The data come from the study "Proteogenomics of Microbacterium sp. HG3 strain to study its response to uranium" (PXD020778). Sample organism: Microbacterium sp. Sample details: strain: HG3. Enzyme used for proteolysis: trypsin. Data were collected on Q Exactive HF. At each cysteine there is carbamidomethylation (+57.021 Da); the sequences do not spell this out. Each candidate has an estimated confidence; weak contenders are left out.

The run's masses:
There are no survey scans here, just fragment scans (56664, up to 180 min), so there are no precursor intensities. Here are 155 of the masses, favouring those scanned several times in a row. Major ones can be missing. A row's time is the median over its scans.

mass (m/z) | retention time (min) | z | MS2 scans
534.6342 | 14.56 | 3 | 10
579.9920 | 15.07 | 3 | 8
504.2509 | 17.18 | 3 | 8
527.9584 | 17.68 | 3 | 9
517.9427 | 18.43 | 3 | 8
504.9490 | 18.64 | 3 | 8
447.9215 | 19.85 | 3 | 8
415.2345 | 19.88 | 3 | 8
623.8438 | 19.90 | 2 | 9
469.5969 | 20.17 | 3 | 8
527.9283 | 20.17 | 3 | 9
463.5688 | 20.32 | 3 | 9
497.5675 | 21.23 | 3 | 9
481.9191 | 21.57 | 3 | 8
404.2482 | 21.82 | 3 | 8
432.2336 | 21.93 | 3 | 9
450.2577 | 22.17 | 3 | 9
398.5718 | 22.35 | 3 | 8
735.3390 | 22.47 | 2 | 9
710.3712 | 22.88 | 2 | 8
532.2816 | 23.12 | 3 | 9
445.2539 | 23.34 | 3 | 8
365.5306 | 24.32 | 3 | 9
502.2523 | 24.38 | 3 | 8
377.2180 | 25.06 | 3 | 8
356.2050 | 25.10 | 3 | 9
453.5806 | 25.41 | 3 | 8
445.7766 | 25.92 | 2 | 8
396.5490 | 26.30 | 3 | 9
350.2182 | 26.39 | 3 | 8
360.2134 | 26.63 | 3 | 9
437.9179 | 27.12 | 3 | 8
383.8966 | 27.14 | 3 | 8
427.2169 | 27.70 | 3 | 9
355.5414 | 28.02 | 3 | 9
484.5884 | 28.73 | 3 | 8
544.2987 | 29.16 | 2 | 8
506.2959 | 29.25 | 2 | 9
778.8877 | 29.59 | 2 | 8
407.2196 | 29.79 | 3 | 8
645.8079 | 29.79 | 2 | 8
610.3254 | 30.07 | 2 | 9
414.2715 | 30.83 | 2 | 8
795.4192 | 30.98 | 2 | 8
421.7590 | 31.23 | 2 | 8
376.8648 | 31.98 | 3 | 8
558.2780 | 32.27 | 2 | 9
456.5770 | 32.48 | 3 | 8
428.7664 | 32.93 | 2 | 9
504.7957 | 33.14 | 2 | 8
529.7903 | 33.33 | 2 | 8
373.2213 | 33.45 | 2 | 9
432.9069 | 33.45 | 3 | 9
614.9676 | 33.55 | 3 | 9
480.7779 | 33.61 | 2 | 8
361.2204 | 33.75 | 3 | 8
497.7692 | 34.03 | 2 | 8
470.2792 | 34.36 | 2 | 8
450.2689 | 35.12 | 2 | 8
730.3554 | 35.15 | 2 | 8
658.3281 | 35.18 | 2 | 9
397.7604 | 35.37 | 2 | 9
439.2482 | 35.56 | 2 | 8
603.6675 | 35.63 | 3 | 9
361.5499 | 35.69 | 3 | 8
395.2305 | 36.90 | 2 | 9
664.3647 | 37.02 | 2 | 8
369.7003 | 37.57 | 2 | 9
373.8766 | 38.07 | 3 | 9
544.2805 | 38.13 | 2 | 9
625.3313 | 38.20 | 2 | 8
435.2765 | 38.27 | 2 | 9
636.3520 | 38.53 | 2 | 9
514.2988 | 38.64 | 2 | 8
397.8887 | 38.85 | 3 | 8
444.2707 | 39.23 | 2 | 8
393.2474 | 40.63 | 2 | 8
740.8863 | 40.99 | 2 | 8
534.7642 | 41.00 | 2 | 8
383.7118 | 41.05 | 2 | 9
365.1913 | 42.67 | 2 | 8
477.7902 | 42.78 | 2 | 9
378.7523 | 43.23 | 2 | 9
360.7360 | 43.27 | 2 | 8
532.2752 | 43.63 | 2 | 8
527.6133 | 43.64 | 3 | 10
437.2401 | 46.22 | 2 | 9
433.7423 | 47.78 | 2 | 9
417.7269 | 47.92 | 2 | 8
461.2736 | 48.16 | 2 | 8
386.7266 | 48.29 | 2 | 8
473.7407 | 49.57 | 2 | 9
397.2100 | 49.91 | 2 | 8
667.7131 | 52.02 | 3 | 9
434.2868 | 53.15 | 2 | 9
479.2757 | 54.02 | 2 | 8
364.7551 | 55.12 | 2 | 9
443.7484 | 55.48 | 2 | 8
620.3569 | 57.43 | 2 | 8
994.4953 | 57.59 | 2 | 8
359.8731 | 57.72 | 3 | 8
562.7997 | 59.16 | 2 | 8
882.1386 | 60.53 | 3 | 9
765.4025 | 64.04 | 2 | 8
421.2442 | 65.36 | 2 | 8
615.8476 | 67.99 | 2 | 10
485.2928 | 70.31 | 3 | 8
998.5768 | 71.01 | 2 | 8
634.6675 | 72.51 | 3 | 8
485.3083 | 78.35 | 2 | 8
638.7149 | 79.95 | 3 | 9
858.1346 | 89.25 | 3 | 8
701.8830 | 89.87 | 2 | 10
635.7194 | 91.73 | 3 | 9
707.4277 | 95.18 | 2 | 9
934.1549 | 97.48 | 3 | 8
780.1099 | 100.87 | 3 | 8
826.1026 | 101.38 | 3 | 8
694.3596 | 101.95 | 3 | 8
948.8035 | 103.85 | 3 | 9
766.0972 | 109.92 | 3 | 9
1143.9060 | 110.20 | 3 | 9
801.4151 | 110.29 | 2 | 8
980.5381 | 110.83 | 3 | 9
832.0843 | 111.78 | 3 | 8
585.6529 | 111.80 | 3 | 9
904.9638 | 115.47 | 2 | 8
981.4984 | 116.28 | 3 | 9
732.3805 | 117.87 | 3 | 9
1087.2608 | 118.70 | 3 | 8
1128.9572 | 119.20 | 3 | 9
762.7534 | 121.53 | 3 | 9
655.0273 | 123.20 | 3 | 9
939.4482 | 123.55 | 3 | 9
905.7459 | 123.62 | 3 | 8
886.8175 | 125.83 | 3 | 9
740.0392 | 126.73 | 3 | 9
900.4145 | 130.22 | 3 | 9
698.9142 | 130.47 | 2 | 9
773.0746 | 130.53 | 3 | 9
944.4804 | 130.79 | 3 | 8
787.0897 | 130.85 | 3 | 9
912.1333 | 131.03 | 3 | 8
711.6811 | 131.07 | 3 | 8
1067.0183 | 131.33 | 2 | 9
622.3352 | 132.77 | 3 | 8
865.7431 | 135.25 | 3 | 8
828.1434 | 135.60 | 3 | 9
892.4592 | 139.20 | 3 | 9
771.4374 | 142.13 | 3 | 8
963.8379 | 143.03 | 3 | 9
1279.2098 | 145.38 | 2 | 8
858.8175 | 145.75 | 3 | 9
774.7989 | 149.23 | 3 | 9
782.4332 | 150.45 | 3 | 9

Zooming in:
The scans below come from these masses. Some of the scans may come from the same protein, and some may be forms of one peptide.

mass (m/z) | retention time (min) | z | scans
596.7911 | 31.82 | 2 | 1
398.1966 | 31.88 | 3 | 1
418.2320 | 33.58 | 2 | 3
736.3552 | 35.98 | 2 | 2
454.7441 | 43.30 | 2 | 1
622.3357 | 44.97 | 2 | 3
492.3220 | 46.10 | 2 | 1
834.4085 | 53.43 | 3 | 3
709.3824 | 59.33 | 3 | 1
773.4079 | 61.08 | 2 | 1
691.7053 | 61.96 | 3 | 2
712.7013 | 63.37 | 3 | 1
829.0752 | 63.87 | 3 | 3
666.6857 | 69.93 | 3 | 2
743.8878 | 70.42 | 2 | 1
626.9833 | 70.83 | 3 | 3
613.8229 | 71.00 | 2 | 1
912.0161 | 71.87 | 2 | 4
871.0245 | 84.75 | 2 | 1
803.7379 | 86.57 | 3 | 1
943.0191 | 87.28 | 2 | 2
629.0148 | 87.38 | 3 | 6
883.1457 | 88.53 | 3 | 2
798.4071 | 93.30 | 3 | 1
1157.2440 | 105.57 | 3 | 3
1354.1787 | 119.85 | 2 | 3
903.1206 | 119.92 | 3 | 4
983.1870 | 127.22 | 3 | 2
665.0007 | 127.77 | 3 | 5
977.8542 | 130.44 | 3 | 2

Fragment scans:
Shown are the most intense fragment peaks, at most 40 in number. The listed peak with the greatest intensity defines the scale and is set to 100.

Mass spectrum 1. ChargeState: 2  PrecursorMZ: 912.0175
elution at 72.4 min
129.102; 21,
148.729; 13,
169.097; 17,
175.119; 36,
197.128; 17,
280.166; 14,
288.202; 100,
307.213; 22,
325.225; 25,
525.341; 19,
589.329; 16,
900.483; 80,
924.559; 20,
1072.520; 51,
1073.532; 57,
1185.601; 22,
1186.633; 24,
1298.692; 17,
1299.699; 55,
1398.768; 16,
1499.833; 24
Peak assignments: y1 175.119; y2 288.202; y5 589.329; y8 900.483; y10 1072.520; y11 1185.601; y12 1298.692; b3 325.225; b5 525.341; b3-H2O 307.213; PV internal 197.128; y10 iso1 1073.532
Peptide matches: {"KPVTVLIGDPVDVSDLR": "high, 99%"}

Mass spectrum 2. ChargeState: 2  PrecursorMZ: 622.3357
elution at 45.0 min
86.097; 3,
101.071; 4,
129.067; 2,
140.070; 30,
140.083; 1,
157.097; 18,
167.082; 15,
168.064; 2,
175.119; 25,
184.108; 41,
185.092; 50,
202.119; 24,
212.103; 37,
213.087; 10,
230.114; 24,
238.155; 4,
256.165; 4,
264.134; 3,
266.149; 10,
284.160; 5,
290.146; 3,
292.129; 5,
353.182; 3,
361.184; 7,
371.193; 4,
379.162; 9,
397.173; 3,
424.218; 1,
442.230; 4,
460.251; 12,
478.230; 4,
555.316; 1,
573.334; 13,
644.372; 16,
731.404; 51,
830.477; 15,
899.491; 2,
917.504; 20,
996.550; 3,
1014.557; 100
Peak assignments: y1 175.119; y2 290.146; y3 361.184; y4 460.251; y5 573.334; y6 644.372; y7 731.404; y8 830.477; y9 917.504; y10 1014.557; b2 230.114; y9-H2O 899.491; y10-H2O 996.550; b2-H2O 212.103; b2-NH3 213.087; b4-NH3 397.173; a1 101.071; a2 202.119; PS-CO internal 157.097; PS-H2O internal 167.082; PS internal 185.092; PSV-H2O internal 266.149; PSV internal 284.160; PSVS internal 371.193; PSVSA internal 442.230; PSVSAI internal 555.316; imm L/I 86.097
Peptide matches: {"QTPSVSAIVADR": "high, 99%"}
Source protein: Ketoacyl-ACP synthase III (NMQ05_08235, A0ACD4BAV6, Microbacterium maritypicum)

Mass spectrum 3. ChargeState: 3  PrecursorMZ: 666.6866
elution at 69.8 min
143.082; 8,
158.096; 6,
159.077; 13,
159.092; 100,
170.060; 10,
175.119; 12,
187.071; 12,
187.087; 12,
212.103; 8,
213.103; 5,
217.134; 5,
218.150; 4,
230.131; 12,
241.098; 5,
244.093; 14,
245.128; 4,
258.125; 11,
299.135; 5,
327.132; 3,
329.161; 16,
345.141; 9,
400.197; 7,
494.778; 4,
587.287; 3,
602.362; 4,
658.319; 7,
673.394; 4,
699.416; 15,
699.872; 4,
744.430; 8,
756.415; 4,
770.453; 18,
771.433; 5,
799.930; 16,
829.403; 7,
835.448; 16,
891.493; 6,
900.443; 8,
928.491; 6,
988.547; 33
Peak assignments: y1 175.119; y5 602.362; y6 699.416; y7 770.453; y12++ 699.872; y13++ 756.415; y14++ 799.930; y15++ 835.448; y16++ 928.491; b2 143.082; b3 329.161; b4 400.197; AS internal 159.077; DA internal 187.071; PN internal 212.103; AW-CO internal 230.131; AW internal 258.125; imm W 159.092
Peptide matches: {"AAWASLIERDDAPNTIVR": "high, 99%"}
Source protein: Aminopeptidase N (MLI01_08370, A0A4Y4B5H3, Microbacterium maritypicum)

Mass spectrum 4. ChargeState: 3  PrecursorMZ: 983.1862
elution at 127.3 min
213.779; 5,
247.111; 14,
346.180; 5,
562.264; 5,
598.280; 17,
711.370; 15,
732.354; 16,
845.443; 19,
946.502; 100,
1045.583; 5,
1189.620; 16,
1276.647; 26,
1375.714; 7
Peak assignments: b2 247.111; b3 346.180; b7 732.354; b8 845.443
Peptide matches: {"VM[Oxidation]VESGLLPAGSLQLVSGSVPDLFDELR at M+3": "low, 60%", "other": "low, 40%"}
Source protein: Phenylacetic acid degradation bifunctional protein PaaZ (paaZ, A0AAJ6AQF5, Microbacterium maritypicum), if the peptide is right

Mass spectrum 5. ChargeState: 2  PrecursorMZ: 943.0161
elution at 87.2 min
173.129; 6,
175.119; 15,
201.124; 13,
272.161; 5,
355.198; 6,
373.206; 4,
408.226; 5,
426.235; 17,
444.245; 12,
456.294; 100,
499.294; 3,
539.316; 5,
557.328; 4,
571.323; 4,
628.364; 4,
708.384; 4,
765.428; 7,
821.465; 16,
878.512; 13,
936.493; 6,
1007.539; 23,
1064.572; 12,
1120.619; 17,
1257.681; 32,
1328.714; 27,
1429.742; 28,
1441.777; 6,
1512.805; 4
Peak assignments: y1 175.119; y4 456.294; y5 571.323; y6 708.384; y7 821.465; y8 936.493; y9 1007.539; y10 1120.619; y11 1257.681; y12 1328.714; y13 1441.777; y14 1512.805; b2 201.124; b3 272.161; b4 373.206; b5 444.245; b6 557.328; b7 628.364; b8 765.428; b9 878.512; b11 1064.572; b14 1429.742; b4-H2O 355.198; b5-H2O 426.235; b6-H2O 539.316; a2 173.129
Peptide matches: {"SLATAIAHLADIHDPLAR": "high, 99%"}
Source protein: Aminopeptidase N (MLI01_08370, A0A4Y4B5H3, Microbacterium maritypicum)

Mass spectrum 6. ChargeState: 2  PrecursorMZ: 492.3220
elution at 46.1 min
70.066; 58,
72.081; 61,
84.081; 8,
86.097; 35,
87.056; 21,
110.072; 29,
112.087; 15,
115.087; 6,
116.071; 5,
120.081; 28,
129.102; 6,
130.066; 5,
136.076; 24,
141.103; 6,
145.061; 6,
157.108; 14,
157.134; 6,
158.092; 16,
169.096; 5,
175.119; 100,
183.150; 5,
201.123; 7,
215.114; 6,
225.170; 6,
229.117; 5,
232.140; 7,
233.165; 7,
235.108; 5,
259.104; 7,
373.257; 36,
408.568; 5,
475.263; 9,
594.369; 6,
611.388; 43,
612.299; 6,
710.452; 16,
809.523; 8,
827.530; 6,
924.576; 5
Peak assignments: y1 175.119; y3 373.257; y7 827.530; b5 611.388; b6 710.452; b7 809.523; y1-H2O 157.108; y1-NH3 158.092; b5-NH3 594.369; ID-CO internal 201.123; ID internal 229.117; imm V 72.081; imm L/I 86.097; imm R-NH3 112.087
Peptide matches: {"RLLIDVVR": "high, 98%"}
Source protein: Phosphoribosylglycinamide formyltransferase (purN, A0ACD4B9G1, Microbacterium maritypicum)

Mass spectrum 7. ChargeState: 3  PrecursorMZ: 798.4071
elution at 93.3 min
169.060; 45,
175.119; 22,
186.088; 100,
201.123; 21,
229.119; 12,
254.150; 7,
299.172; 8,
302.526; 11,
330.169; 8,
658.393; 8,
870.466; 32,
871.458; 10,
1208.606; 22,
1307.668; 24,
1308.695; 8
Peak assignments: y1 175.119; y6 658.393; y8 870.466; y11 1208.606; y12 1307.668; b2 186.088; b3 299.172; b2-NH3 169.060; LD-CO internal 201.123; LD internal 229.119; DIT internal 330.169
Peptide matches: {"GQLDIDITMVVSNHPDLAEAVR": "fairly high, 90%"}
Source protein: Formyltetrahydrofolate deformylase (purU, A0ACD4B4R7, Microbacterium maritypicum)

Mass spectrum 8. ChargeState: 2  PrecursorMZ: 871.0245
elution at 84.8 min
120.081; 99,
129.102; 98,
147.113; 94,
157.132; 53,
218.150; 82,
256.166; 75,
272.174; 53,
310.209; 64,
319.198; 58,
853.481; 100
Peak assignments: y1 147.113; y2 218.150; y3 319.198; b8 853.481; y1-H2O 129.102; imm F 120.081
Peptide matches: {"LREAGNLVPVLFLTAK": "fairly high, 90%"}

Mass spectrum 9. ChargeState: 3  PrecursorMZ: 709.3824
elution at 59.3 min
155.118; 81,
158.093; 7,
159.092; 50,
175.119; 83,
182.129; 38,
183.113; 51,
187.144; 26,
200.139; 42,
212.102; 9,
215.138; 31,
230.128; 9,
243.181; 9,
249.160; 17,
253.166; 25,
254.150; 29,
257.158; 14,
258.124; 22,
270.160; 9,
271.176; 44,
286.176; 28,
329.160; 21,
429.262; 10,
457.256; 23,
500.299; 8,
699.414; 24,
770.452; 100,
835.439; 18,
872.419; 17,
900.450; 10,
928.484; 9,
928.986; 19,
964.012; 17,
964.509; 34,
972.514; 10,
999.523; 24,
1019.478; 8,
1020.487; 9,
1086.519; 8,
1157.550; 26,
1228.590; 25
Against scan 3, the neutral mass is about 128.09 Da heavier. The peaks in common include that scan's y1, y6, y7, y15++ and y16++. Shifted by that mass: scan 3's b2 to 271.176 (b3 here), b3 to 457.256 (b4 here).
Peak assignments: y1 175.119; y6 699.414; y7 770.452; y15++ 835.439; y16++ 928.484; y17++ 964.012; y18++ 999.523; b2 200.139; b3 271.176; b4 457.256; y1-NH3 158.093; y2-NH3 257.158; b2-H2O 182.129; b2-NH3 183.113; b3-H2O 253.166; b3-NH3 254.150; a3 243.181; a4 429.262; TI-CO internal 187.144; PN internal 212.102; TI internal 215.138; AW-CO internal 230.128; AW internal 258.124; AAW internal 329.160; imm W 159.092; y16++ iso1 928.986; y17++ iso1 964.509
Peptide matches: {"KAAWASLIERDDAPNTIVR": "fairly high, 90%"}
Source protein: Aminopeptidase N (MLI01_08370, A0A4Y4B5H3, Microbacterium maritypicum)

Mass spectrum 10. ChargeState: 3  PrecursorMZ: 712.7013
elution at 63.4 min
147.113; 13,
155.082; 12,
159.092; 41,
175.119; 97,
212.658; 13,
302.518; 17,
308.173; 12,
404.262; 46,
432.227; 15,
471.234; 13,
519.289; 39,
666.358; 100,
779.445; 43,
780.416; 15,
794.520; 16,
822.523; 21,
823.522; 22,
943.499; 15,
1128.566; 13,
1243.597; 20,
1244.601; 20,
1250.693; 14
Peak assignments: y1 175.119; y3 404.262; y4 519.289; y5 666.358; y6 779.445; y9 1128.566; y10 1243.597; b6 780.416; imm W 159.092; y10 iso1 1244.601
Peptide matches: {"KSLWQHLDADYIFDKTR": "high, 99%"}
Source protein: Aminopeptidase N (MLI01_08370, A0A4Y4B5H3, Microbacterium maritypicum)

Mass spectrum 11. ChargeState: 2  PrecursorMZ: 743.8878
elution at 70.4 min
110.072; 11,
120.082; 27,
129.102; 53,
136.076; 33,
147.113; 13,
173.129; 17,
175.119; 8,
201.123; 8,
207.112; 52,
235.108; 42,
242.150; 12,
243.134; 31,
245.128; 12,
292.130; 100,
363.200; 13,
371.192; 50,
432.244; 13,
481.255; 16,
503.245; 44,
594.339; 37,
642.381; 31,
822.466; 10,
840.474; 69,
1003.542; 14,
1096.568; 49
Peak assignments: y1 147.113; y5 503.245; y10 1096.568; b2 235.108; b3 292.130; y1-H2O 129.102; a2 207.112; PF internal 245.128; PFVH internal 481.255; PFVHI internal 594.339; imm H 110.072; imm F 120.082
Peptide matches: {"SFGVPFVHIPSGDK": "fairly high, 90%"}
Source protein: Formyltetrahydrofolate deformylase (purU, A0ACD4B4R7, Microbacterium maritypicum)

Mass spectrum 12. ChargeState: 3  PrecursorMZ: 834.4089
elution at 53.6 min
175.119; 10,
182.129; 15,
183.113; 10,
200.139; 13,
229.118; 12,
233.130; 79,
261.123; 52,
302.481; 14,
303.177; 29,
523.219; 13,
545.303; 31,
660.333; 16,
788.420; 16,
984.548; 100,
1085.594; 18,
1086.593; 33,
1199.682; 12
Peak assignments: y1 175.119; y3 303.177; y5 545.303; y6 660.333; y7 788.420; y9 984.548; y10 1085.594; b2 200.139; b2-H2O 182.129; b2-NH3 183.113; DI internal 229.118; PY-CO internal 233.130; PY internal 261.123; PYFD internal 523.219
Peptide matches: {"KAPYFDGM[Oxidation]TM[Oxidation]ELTPVKDIEGAR": "fairly high, 90%"}

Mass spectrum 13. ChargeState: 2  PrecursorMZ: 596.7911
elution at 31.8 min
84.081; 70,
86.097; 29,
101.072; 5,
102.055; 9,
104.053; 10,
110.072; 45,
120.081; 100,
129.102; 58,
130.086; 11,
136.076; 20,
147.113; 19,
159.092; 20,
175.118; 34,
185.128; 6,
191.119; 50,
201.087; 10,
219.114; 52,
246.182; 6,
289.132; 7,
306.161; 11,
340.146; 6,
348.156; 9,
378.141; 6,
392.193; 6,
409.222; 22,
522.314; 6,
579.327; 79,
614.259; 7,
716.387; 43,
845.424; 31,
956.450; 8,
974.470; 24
Peak assignments: y1 175.118; y3 409.222; y4 522.314; y5 579.327; y6 716.387; y7 845.424; y8 974.470; b2 219.114; b3 348.156; b5 614.259; y3-NH3 392.193; y8-H2O 956.450; a2 191.119; AE internal 201.087; imm L/I 86.097; imm E 102.055; imm H 110.072; imm F 120.081
Peptide matches: {"FAEEHGISFR": "high, 99%"}

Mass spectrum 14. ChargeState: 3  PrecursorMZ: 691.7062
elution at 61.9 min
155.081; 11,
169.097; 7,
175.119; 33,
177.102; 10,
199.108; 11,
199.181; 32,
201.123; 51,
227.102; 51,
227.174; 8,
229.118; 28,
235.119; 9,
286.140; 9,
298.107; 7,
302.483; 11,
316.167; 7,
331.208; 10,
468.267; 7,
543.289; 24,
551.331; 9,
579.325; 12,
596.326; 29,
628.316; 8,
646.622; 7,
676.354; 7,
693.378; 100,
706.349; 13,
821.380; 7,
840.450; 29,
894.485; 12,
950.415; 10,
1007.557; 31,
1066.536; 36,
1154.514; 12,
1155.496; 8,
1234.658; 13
Peak assignments: y1 175.119; y3 331.208; y4 468.267; y6 596.326; y7 693.378; y8 840.450; y10 1066.536; b2 227.174; b5 579.325; b8 894.485; b9 1007.557; y7-NH3 676.354; a2 199.181; a5 551.331; PG internal 155.081; PA internal 169.097; PE-CO internal 199.108; PE internal 227.102; HP internal 235.119; PAF internal 316.167
Peptide matches: {"LINTHPAFLPEFPGAHGVR": "high, 99%"}
Source protein: Phosphoribosylglycinamide formyltransferase (purN, A0ACD4B9G1, Microbacterium maritypicum)

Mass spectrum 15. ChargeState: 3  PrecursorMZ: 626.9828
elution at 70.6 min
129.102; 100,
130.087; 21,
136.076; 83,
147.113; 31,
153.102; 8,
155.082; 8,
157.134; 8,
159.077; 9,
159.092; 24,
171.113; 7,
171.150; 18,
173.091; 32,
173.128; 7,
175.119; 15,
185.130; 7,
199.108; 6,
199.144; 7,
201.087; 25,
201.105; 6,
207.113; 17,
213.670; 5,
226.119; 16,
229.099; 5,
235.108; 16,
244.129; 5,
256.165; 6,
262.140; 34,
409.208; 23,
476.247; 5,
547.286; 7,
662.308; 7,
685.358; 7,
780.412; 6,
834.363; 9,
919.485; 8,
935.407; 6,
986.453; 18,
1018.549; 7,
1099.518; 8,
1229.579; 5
Against scan 10, this peptide measures about 257.16 Da lighter. The peaks in common include that scan's b6. Moved by the same mass: scan 10's y4 to 262.140 (y2 here), y5 to 409.208 (y3 here), y10 to 986.453 (y8 here).
Peak assignments: y1 147.113; y2 262.140; y3 409.208; y5 685.358; y8 986.453; y9 1099.518; b6 780.412; y1-H2O 129.102; y1-NH3 130.087; y2-H2O 244.129; b2-NH3 199.108; imm Y 136.076; imm W 159.092
Peptide matches: {"KSLWQHLDADYIFDK": "fairly high, 90%"}
Source protein: Aminopeptidase N (MLI01_08370, A0A4Y4B5H3, Microbacterium maritypicum)

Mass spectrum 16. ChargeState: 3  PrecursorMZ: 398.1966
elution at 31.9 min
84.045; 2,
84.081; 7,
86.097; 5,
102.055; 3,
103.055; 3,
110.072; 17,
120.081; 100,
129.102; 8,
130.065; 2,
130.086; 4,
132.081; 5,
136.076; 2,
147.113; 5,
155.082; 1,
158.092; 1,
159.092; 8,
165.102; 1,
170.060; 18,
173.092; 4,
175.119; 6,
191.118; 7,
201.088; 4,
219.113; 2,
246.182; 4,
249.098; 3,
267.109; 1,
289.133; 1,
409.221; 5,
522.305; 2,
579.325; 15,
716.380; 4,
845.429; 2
Same neutral mass as scan 13, at another charge and at about the same time. Recurring here: scan 13's b2, y1, y3, y4, y5, y6 and y7.
Peak assignments: y1 175.119; y3 409.221; y4 522.305; y5 579.325; y6 716.380; y7 845.429; b2 219.113; y1-NH3 158.092; a2 191.118; AE-CO internal 173.092; AE internal 201.088; EH-H2O internal 249.098; EH internal 267.109; imm E-H2O 84.045; imm L/I 86.097; imm E 102.055; imm H 110.072; imm F 120.081
Peptide matches: {"FAEEHGISFR": "high, 99%"}

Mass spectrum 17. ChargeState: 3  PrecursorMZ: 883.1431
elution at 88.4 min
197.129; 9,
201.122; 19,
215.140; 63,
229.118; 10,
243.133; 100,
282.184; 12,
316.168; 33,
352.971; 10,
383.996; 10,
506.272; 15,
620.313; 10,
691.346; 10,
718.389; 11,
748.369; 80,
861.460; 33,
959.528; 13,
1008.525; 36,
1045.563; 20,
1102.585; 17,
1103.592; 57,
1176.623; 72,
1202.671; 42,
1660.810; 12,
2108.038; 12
Peak assignments: y4 506.272; y5 620.313; y6 691.346; y7 748.369; y8 861.460; y9 1008.525; y11 1176.623; b2 243.133; a2 215.140; PV internal 197.129; PAF internal 316.168
Peptide matches: {"LEAPVINIHHSFLPAFIGANPYAR": "fairly high, 90%"}
Source protein: Formyltetrahydrofolate deformylase (purU, A0ACD4B4R7, Microbacterium maritypicum)

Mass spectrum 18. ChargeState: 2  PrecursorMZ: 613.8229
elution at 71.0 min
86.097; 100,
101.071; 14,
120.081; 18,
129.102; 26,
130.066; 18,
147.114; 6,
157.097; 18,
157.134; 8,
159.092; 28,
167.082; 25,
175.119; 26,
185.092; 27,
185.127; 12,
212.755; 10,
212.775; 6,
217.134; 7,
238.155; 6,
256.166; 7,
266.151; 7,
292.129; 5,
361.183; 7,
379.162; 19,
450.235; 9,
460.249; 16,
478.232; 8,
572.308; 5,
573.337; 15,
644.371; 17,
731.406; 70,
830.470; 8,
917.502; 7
Compared with scan 2, this peptide measures about 17.03 Da lighter. Shared peaks include scan 2's y1, y3, y4, y5, y6, y7, y8 and y9.
Peak assignments: y1 175.119; y3 361.183; y4 460.249; y5 573.337; y6 644.371; y7 731.406; y8 830.470; y9 917.502; b3-H2O 292.129; b4-H2O 379.162; b5-H2O 478.232; a2 185.092; AI-CO internal 157.134; AI internal 185.127; imm L/I 86.097; imm Q 101.071
Peptide matches: {"[Gln->pyro-Glu]-QTPSVSAIVADR": "high, 99%"}
Source protein: Ketoacyl-ACP synthase III (NMQ05_08235, A0ACD4BAV6, Microbacterium maritypicum)

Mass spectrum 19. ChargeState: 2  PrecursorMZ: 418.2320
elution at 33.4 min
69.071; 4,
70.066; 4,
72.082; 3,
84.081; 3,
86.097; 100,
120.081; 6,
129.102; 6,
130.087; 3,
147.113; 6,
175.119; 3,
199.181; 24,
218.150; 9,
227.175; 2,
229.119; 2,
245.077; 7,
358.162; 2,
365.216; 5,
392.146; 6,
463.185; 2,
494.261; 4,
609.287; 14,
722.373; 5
Peak assignments: y1 147.113; y2 218.150; y3 365.216; y4 494.261; y5 609.287; y6 722.373; b2 227.175; y1-H2O 129.102; y1-NH3 130.087; a2 199.181; ID internal 229.119; DE internal 245.077; IDE internal 358.162; DEF internal 392.146; DEFA internal 463.185; imm K-NH3 84.081; imm L/I 86.097; imm F 120.081
Peptide matches: {"IIDEFAK": "high, 99%"}
Source protein: Ketoacyl-ACP synthase III (NMQ05_08235, A0ACD4BAV6, Microbacterium maritypicum)

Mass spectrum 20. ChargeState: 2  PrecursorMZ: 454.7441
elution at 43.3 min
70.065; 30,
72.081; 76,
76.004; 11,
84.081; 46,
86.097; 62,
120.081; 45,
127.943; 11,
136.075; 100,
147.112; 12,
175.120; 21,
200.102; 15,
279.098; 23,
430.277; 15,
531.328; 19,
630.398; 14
Peak assignments: y1 175.120; y4 430.277; y5 531.328; y6 630.398; b2 279.098; imm V 72.081; imm L/I 86.097; imm Y 136.075
Peptide matches: {"YDVTALAR": "high, 99%"}
Source protein: IclR family transcriptional regulator (PWF71_09445, A0AAJ5V8G6, Microbacterium maritypicum)

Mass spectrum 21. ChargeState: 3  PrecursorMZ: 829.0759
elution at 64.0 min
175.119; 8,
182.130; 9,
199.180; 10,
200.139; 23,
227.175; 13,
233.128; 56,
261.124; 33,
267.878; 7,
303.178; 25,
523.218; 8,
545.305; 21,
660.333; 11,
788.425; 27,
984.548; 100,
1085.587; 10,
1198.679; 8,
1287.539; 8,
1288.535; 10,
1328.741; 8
Against scan 12, this peptide measures about 16.00 Da lighter. Shared peaks include that scan's b2, y1, y3, y5, y6, y7, y9 and y10.
Peak assignments: y1 175.119; y3 303.178; y5 545.305; y6 660.333; y7 788.425; y9 984.548; y10 1085.587; y11 1198.679; b2 200.139; b11 1287.539; b2-H2O 182.130; PY-CO internal 233.128; PY internal 261.124; PYFD internal 523.218; b11 iso1 1288.535
Peptide matches: {"KAPYFDGM[Oxidation]TMELTPVKDIEGAR": "low, 55%", "KAPYFDGMTM[Oxidation]ELTPVKDIEGAR": "very low, 35%"}
These differ only in where the modification sits.

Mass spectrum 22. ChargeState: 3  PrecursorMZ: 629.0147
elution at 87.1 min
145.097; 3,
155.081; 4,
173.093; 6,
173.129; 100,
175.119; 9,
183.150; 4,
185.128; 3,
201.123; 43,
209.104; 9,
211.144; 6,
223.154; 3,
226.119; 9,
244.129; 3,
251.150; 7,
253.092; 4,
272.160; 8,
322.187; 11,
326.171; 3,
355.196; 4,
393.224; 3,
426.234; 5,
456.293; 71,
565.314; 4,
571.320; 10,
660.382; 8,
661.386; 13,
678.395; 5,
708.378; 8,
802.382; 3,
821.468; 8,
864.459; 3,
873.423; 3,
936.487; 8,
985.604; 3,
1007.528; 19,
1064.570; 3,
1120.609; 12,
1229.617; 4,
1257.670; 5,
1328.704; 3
The same neutral mass as scan 5, in a different charge state and at about the same time. The peaks in common include that scan's y5, y6, y7, y8, y9, y10, y11 and y12.
Peak assignments: y1 175.119; y4 456.293; y5 571.320; y6 708.378; y7 821.468; y8 936.487; y9 1007.528; y10 1120.609; y11 1257.670; y12 1328.704; b2 201.123; b3 272.160; b11 1064.570; b4-H2O 355.196; b5-H2O 426.234; a2 173.129; AT-CO internal 145.097; AT-H2O internal 155.081; AT internal 173.093; PL-CO internal 183.150; LA internal 185.128; AH internal 209.104; PL internal 211.144; HL-CO internal 223.154; ATA-H2O internal 226.119; ATA internal 244.129; HL internal 251.150; HD internal 253.092; IAH internal 322.187; DPL internal 326.171; AIAH internal 393.224
Peptide matches: {"SLATAIAHLADIHDPLAR": "high, 99%"}
Source protein: Aminopeptidase N (MLI01_08370, A0A4Y4B5H3, Microbacterium maritypicum)

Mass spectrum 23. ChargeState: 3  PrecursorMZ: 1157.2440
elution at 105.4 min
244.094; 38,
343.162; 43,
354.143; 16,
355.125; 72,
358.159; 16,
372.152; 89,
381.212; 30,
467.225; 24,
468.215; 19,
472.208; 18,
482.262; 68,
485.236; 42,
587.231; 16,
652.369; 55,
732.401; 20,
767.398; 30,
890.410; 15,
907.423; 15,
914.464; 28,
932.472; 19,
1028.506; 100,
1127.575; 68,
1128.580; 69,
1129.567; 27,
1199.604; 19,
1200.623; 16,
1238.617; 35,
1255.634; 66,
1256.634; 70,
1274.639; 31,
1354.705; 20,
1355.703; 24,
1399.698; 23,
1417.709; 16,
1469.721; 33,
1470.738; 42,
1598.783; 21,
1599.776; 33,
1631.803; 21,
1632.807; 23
Peak assignments: y3 381.212; y4 482.262; y6 652.369; y7 767.398; y8 914.464; y9 1028.506; y10 1127.575; y11 1255.634; y12 1354.705; y13 1469.721; y14 1598.783; b2 244.094; b3 372.152; b4 485.236; b8 907.423; y11-NH3 1238.617; b3-H2O 354.143; b3-NH3 355.125; b4-H2O 467.225; b4-NH3 468.215; b8-NH3 890.410; b11-NH3 1199.604; b13-NH3 1399.698; IND internal 343.162; DLE internal 358.159; EIND internal 472.208; y10 iso1 1128.580; y11 iso1 1256.634; y12 iso1 1355.703; y14 iso1 1599.776
Peptide matches: {"QDQLPSTHPIVAEINDLEDVQVNFDGITYAK": "high, 99%"}
Source protein: Aminopeptidase N (MLI01_08370, A0A4Y4B5H3, Microbacterium maritypicum)

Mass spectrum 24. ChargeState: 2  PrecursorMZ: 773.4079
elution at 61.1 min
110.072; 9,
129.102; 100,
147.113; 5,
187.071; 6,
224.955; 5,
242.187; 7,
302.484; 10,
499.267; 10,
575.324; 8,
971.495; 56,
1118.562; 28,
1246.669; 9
Peak assignments: y1 147.113; y4 499.267; y8 971.495; y9 1118.562; y10 1246.669; b2 187.071; b5 575.324; y1-H2O 129.102; IK internal 242.187; imm H 110.072
Peptide matches: {"DAIKFPDFIHSQK": "high, 99%"}

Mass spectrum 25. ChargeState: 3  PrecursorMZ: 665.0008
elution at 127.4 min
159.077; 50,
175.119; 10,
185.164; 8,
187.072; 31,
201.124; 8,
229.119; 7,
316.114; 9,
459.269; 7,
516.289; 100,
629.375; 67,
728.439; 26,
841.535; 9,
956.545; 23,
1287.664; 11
Peak assignments: y1 175.119; y4 459.269; y5 516.289; y6 629.375; y7 728.439; y8 841.535; y9 956.545; b2 187.072; b3 316.114; a2 159.077; ID-CO internal 201.124; ID internal 229.119
Peptide matches: {"DAETGASEYIDLVLGNIGR": "low, 50%", "DAETGASEYLDLVLGNIGR": "low, 50%"}
Leucine and isoleucine cannot be told apart here.
Source protein: Aminopeptidase N (MLI01_08370, A0A4Y4B5H3, Microbacterium maritypicum)

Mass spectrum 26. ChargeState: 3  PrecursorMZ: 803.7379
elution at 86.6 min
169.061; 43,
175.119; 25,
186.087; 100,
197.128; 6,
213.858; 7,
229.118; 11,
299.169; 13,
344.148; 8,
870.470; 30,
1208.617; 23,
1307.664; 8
Compared with scan 7, the neutral mass is about 15.99 Da heavier. The peaks in common include that scan's b2, b3, y1, y8, y11 and y12.
Peak assignments: y1 175.119; y8 870.470; y11 1208.617; y12 1307.664; b2 186.087; b3 299.169; b2-NH3 169.061; LD internal 229.118; DID internal 344.148
Peptide matches: {"GQLDIDITM[Oxidation]VVSNHPDLAEAVR": "fairly high, 90%"}
Source protein: Formyltetrahydrofolate deformylase (purU, A0ACD4B4R7, Microbacterium maritypicum)

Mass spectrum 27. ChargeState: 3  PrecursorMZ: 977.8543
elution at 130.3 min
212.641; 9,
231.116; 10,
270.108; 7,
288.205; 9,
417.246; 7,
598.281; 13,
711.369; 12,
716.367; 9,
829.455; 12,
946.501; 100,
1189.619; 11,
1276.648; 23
Peak assignments: y2 288.205; y3 417.246; y8 946.501; y11 1189.619; y12 1276.648; PDG internal 270.108; PDGSLQ internal 598.281
Peptide matches: {"VM[Oxidation]VESGLLPDGSLQLVSGSVPGLFDELR at M+1": "low, 55%", "other": "low, 45%"}

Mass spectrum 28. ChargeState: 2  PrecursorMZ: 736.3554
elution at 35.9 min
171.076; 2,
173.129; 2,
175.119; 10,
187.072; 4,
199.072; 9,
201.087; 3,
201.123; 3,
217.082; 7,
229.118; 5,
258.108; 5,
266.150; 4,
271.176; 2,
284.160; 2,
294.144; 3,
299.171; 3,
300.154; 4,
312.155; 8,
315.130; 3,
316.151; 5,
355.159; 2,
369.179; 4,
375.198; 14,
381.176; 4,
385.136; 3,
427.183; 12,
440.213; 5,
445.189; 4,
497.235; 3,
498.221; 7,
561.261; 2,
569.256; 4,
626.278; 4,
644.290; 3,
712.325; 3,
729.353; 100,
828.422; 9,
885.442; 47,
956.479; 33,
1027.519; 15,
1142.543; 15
Peak assignments: y1 175.119; y3 375.198; y5 561.261; y7 729.353; y8 828.422; y9 885.442; y10 956.479; y11 1027.519; y12 1142.543; b2 217.082; b4 445.189; b7 644.290; y7-NH3 712.325; b2-H2O 199.072; b3-H2O 312.155; b4-H2O 427.183; b5-H2O 498.221; b6-H2O 569.256; b7-H2O 626.278; SL-CO internal 173.129; DA internal 187.072; AE internal 201.087; SL internal 201.123; LD internal 229.118; DAA internal 258.108; AAGV internal 299.171; LDA internal 300.154; DAAG internal 315.130; SLD internal 316.151; PAAD internal 355.159
Peptide matches: {"ESLDAAGVPAADAER": "high, 99%"}

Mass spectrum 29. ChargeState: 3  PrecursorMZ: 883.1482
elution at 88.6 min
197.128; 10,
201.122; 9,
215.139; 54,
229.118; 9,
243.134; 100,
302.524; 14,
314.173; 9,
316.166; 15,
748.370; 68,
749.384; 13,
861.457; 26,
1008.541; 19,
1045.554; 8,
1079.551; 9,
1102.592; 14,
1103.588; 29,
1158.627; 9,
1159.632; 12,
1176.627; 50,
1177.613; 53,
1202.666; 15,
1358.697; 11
Same precursor as scan 17 and at about the same time. The peaks in common include scan 17's b2, y7, y8, y9 and y11.
Peak assignments: y7 748.370; y8 861.457; y9 1008.541; y10 1079.551; y11 1176.627; b2 243.134; b3 314.173; b12 1358.697; y21-H2O++ 1158.627; a2 215.139; PV internal 197.128; PAF internal 316.166
Peptide matches: {"LEAPVINIHHSFLPAFIGANPYAR": "fairly high, 90%"}
Source protein: Formyltetrahydrofolate deformylase (purU, A0ACD4B4R7, Microbacterium maritypicum)

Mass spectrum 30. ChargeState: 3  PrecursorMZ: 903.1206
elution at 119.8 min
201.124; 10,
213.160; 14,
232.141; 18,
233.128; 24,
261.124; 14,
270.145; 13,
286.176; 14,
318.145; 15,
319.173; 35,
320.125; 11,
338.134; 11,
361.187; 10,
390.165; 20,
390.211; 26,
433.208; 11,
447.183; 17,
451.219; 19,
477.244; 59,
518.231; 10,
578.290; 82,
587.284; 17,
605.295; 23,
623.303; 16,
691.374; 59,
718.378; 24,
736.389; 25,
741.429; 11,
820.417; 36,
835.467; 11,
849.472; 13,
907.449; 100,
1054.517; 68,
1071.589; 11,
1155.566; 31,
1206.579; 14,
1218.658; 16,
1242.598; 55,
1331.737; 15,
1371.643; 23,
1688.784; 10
Peak assignments: y2 232.141; y3 319.173; y4 390.211; y5 477.244; y6 578.290; y7 691.374; y8 820.417; y9 907.449; y10 1054.517; y11 1155.566; y12 1242.598; y13 1371.643; y16 1688.784; b2 201.124; b4 451.219; b7 736.389; b8 849.472; b3-H2O 270.145; b4-H2O 433.208; b7-H2O 718.378; LV internal 213.160; PY-CO internal 233.128; PY internal 261.124; ITA internal 286.176; GPY internal 318.145; SSY-H2O internal 320.125; SSY internal 338.134; PYE internal 390.165
Peptide matches: {"ISSYITALVAGPYESTFSELTSASGR": "high, 99%"}
Source protein: Aminopeptidase N (MLI01_08370, A0A4Y4B5H3, Microbacterium maritypicum)

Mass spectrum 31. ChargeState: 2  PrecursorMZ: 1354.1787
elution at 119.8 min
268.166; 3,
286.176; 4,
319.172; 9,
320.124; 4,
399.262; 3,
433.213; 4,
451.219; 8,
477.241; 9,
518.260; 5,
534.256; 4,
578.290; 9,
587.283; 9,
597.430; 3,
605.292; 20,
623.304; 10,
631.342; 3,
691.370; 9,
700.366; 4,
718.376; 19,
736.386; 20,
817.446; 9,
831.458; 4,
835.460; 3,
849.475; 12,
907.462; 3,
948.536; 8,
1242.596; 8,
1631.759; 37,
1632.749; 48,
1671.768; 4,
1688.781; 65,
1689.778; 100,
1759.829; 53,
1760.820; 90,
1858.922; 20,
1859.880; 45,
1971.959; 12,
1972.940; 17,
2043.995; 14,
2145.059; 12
The same neutral mass as scan 30, in a different charge state and at about the same time. The peaks in common include that scan's b8, y3, y5, y6, y7, y9, y12 and y16.
Peak assignments: y3 319.172; y5 477.241; y6 578.290; y7 691.370; y9 907.462; y12 1242.596; y15 1631.759; y16 1688.781; y17 1759.829; y19 1971.959; b4 451.219; b7 736.386; b8 849.475; b9 948.536; y16-NH3 1671.768; b4-H2O 433.213; b7-H2O 718.376; b8-H2O 831.458; ITA-H2O internal 268.166; ITA internal 286.176; ITAL internal 399.262; y15 iso1 1632.749; y16 iso1 1689.778; y17 iso1 1760.820
Peptide matches: {"ISSYITALVAGPYESTFSELTSASGR": "fairly high, 90%"}
Source protein: Aminopeptidase N (MLI01_08370, A0A4Y4B5H3, Microbacterium maritypicum)

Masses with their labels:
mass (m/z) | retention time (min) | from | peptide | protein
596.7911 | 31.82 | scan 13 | FAEEHGISFR | -
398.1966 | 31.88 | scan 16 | FAEEHGISFR | -
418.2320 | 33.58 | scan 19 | IIDEFAK | Ketoacyl-ACP synthase III (A0ACD4BAV6)
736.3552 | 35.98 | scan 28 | ESLDAAGVPAADAER | -
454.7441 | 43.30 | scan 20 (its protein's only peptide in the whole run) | YDVTALAR | IclR family transcriptional regulator (A0AAJ5V8G6) (rests on one peptide)
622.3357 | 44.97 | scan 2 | QTPSVSAIVADR | Ketoacyl-ACP synthase III (A0ACD4BAV6)
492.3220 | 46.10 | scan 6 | RLLIDVVR | purN
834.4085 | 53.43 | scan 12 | KAPYFDGM[Oxidation]TM[Oxidation]ELTPVKDIEGAR | -
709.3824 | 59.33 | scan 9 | KAAWASLIERDDAPNTIVR | Aminopeptidase N (A0A4Y4B5H3)
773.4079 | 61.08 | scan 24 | DAIKFPDFIHSQK | -
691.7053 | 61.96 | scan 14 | LINTHPAFLPEFPGAHGVR | purN
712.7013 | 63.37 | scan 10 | KSLWQHLDADYIFDKTR | Aminopeptidase N (A0A4Y4B5H3)
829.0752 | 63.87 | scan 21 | KAPYFDGM[Oxidation]TMELTPVKDIEGAR (site uncertain) | -
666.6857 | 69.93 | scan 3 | AAWASLIERDDAPNTIVR | Aminopeptidase N (A0A4Y4B5H3)
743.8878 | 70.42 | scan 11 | SFGVPFVHIPSGDK | purU
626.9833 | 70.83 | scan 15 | KSLWQHLDADYIFDK | Aminopeptidase N (A0A4Y4B5H3)
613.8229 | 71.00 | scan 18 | [Gln->pyro-Glu]-QTPSVSAIVADR | Ketoacyl-ACP synthase III (A0ACD4BAV6)
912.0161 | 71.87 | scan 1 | KPVTVLIGDPVDVSDLR | -
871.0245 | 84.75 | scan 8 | LREAGNLVPVLFLTAK | -
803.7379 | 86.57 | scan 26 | GQLDIDITM[Oxidation]VVSNHPDLAEAVR | purU
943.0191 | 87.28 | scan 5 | SLATAIAHLADIHDPLAR | Aminopeptidase N (A0A4Y4B5H3)
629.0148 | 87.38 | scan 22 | SLATAIAHLADIHDPLAR | Aminopeptidase N (A0A4Y4B5H3)
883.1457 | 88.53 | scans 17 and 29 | LEAPVINIHHSFLPAFIGANPYAR | purU
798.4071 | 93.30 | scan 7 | GQLDIDITMVVSNHPDLAEAVR | purU
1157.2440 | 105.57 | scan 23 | QDQLPSTHPIVAEINDLEDVQVNFDGITYAK | Aminopeptidase N (A0A4Y4B5H3)
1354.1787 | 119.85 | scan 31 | ISSYITALVAGPYESTFSELTSASGR | Aminopeptidase N (A0A4Y4B5H3)
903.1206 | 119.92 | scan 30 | ISSYITALVAGPYESTFSELTSASGR | Aminopeptidase N (A0A4Y4B5H3)
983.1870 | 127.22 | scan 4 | VM[Oxidation]VESGLLPAGSLQLVSGSVPDLFDELR at M+3 (uncertain) | paaZ, if the peptide is right
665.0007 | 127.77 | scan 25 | DAETGASEYIDLVLGNIGR (I or L uncertain) | Aminopeptidase N (A0A4Y4B5H3)
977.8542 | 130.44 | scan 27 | VM[Oxidation]VESGLLPDGSLQLVSGSVPGLFDELR at M+1 (uncertain) | -

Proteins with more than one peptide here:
- Scans 2, 18 and 19: 2 peptides of Ketoacyl-ACP synthase III (NMQ05_08235, A0ACD4BAV6, Microbacterium maritypicum). These scans cover residues 97-108 and 264-270 of its 333 residues.
- Scans 3, 5, 9, 10, 15, 22, 23, 25, 30 and 31: 8 peptides of Aminopeptidase N (MLI01_08370, A0A4Y4B5H3, Microbacterium maritypicum). These scans cover residues 186-211, 221-237, 359-389, 547-564, 577-595 and 735-753 of its 850 residues.
- Scans 6 and 14: 2 peptides of Phosphoribosylglycinamide formyltransferase (purN, A0ACD4B9G1, Microbacterium maritypicum). These scans cover residues 104-122 and 175-182 of its 195 residues.
- Scans 7, 11, 17, 26 and 29: 3 peptides of Formyltetrahydrofolate deformylase (purU, A0ACD4B4R7, Microbacterium maritypicum). These scans cover residues 114-149 and 184-207 of its 283 residues.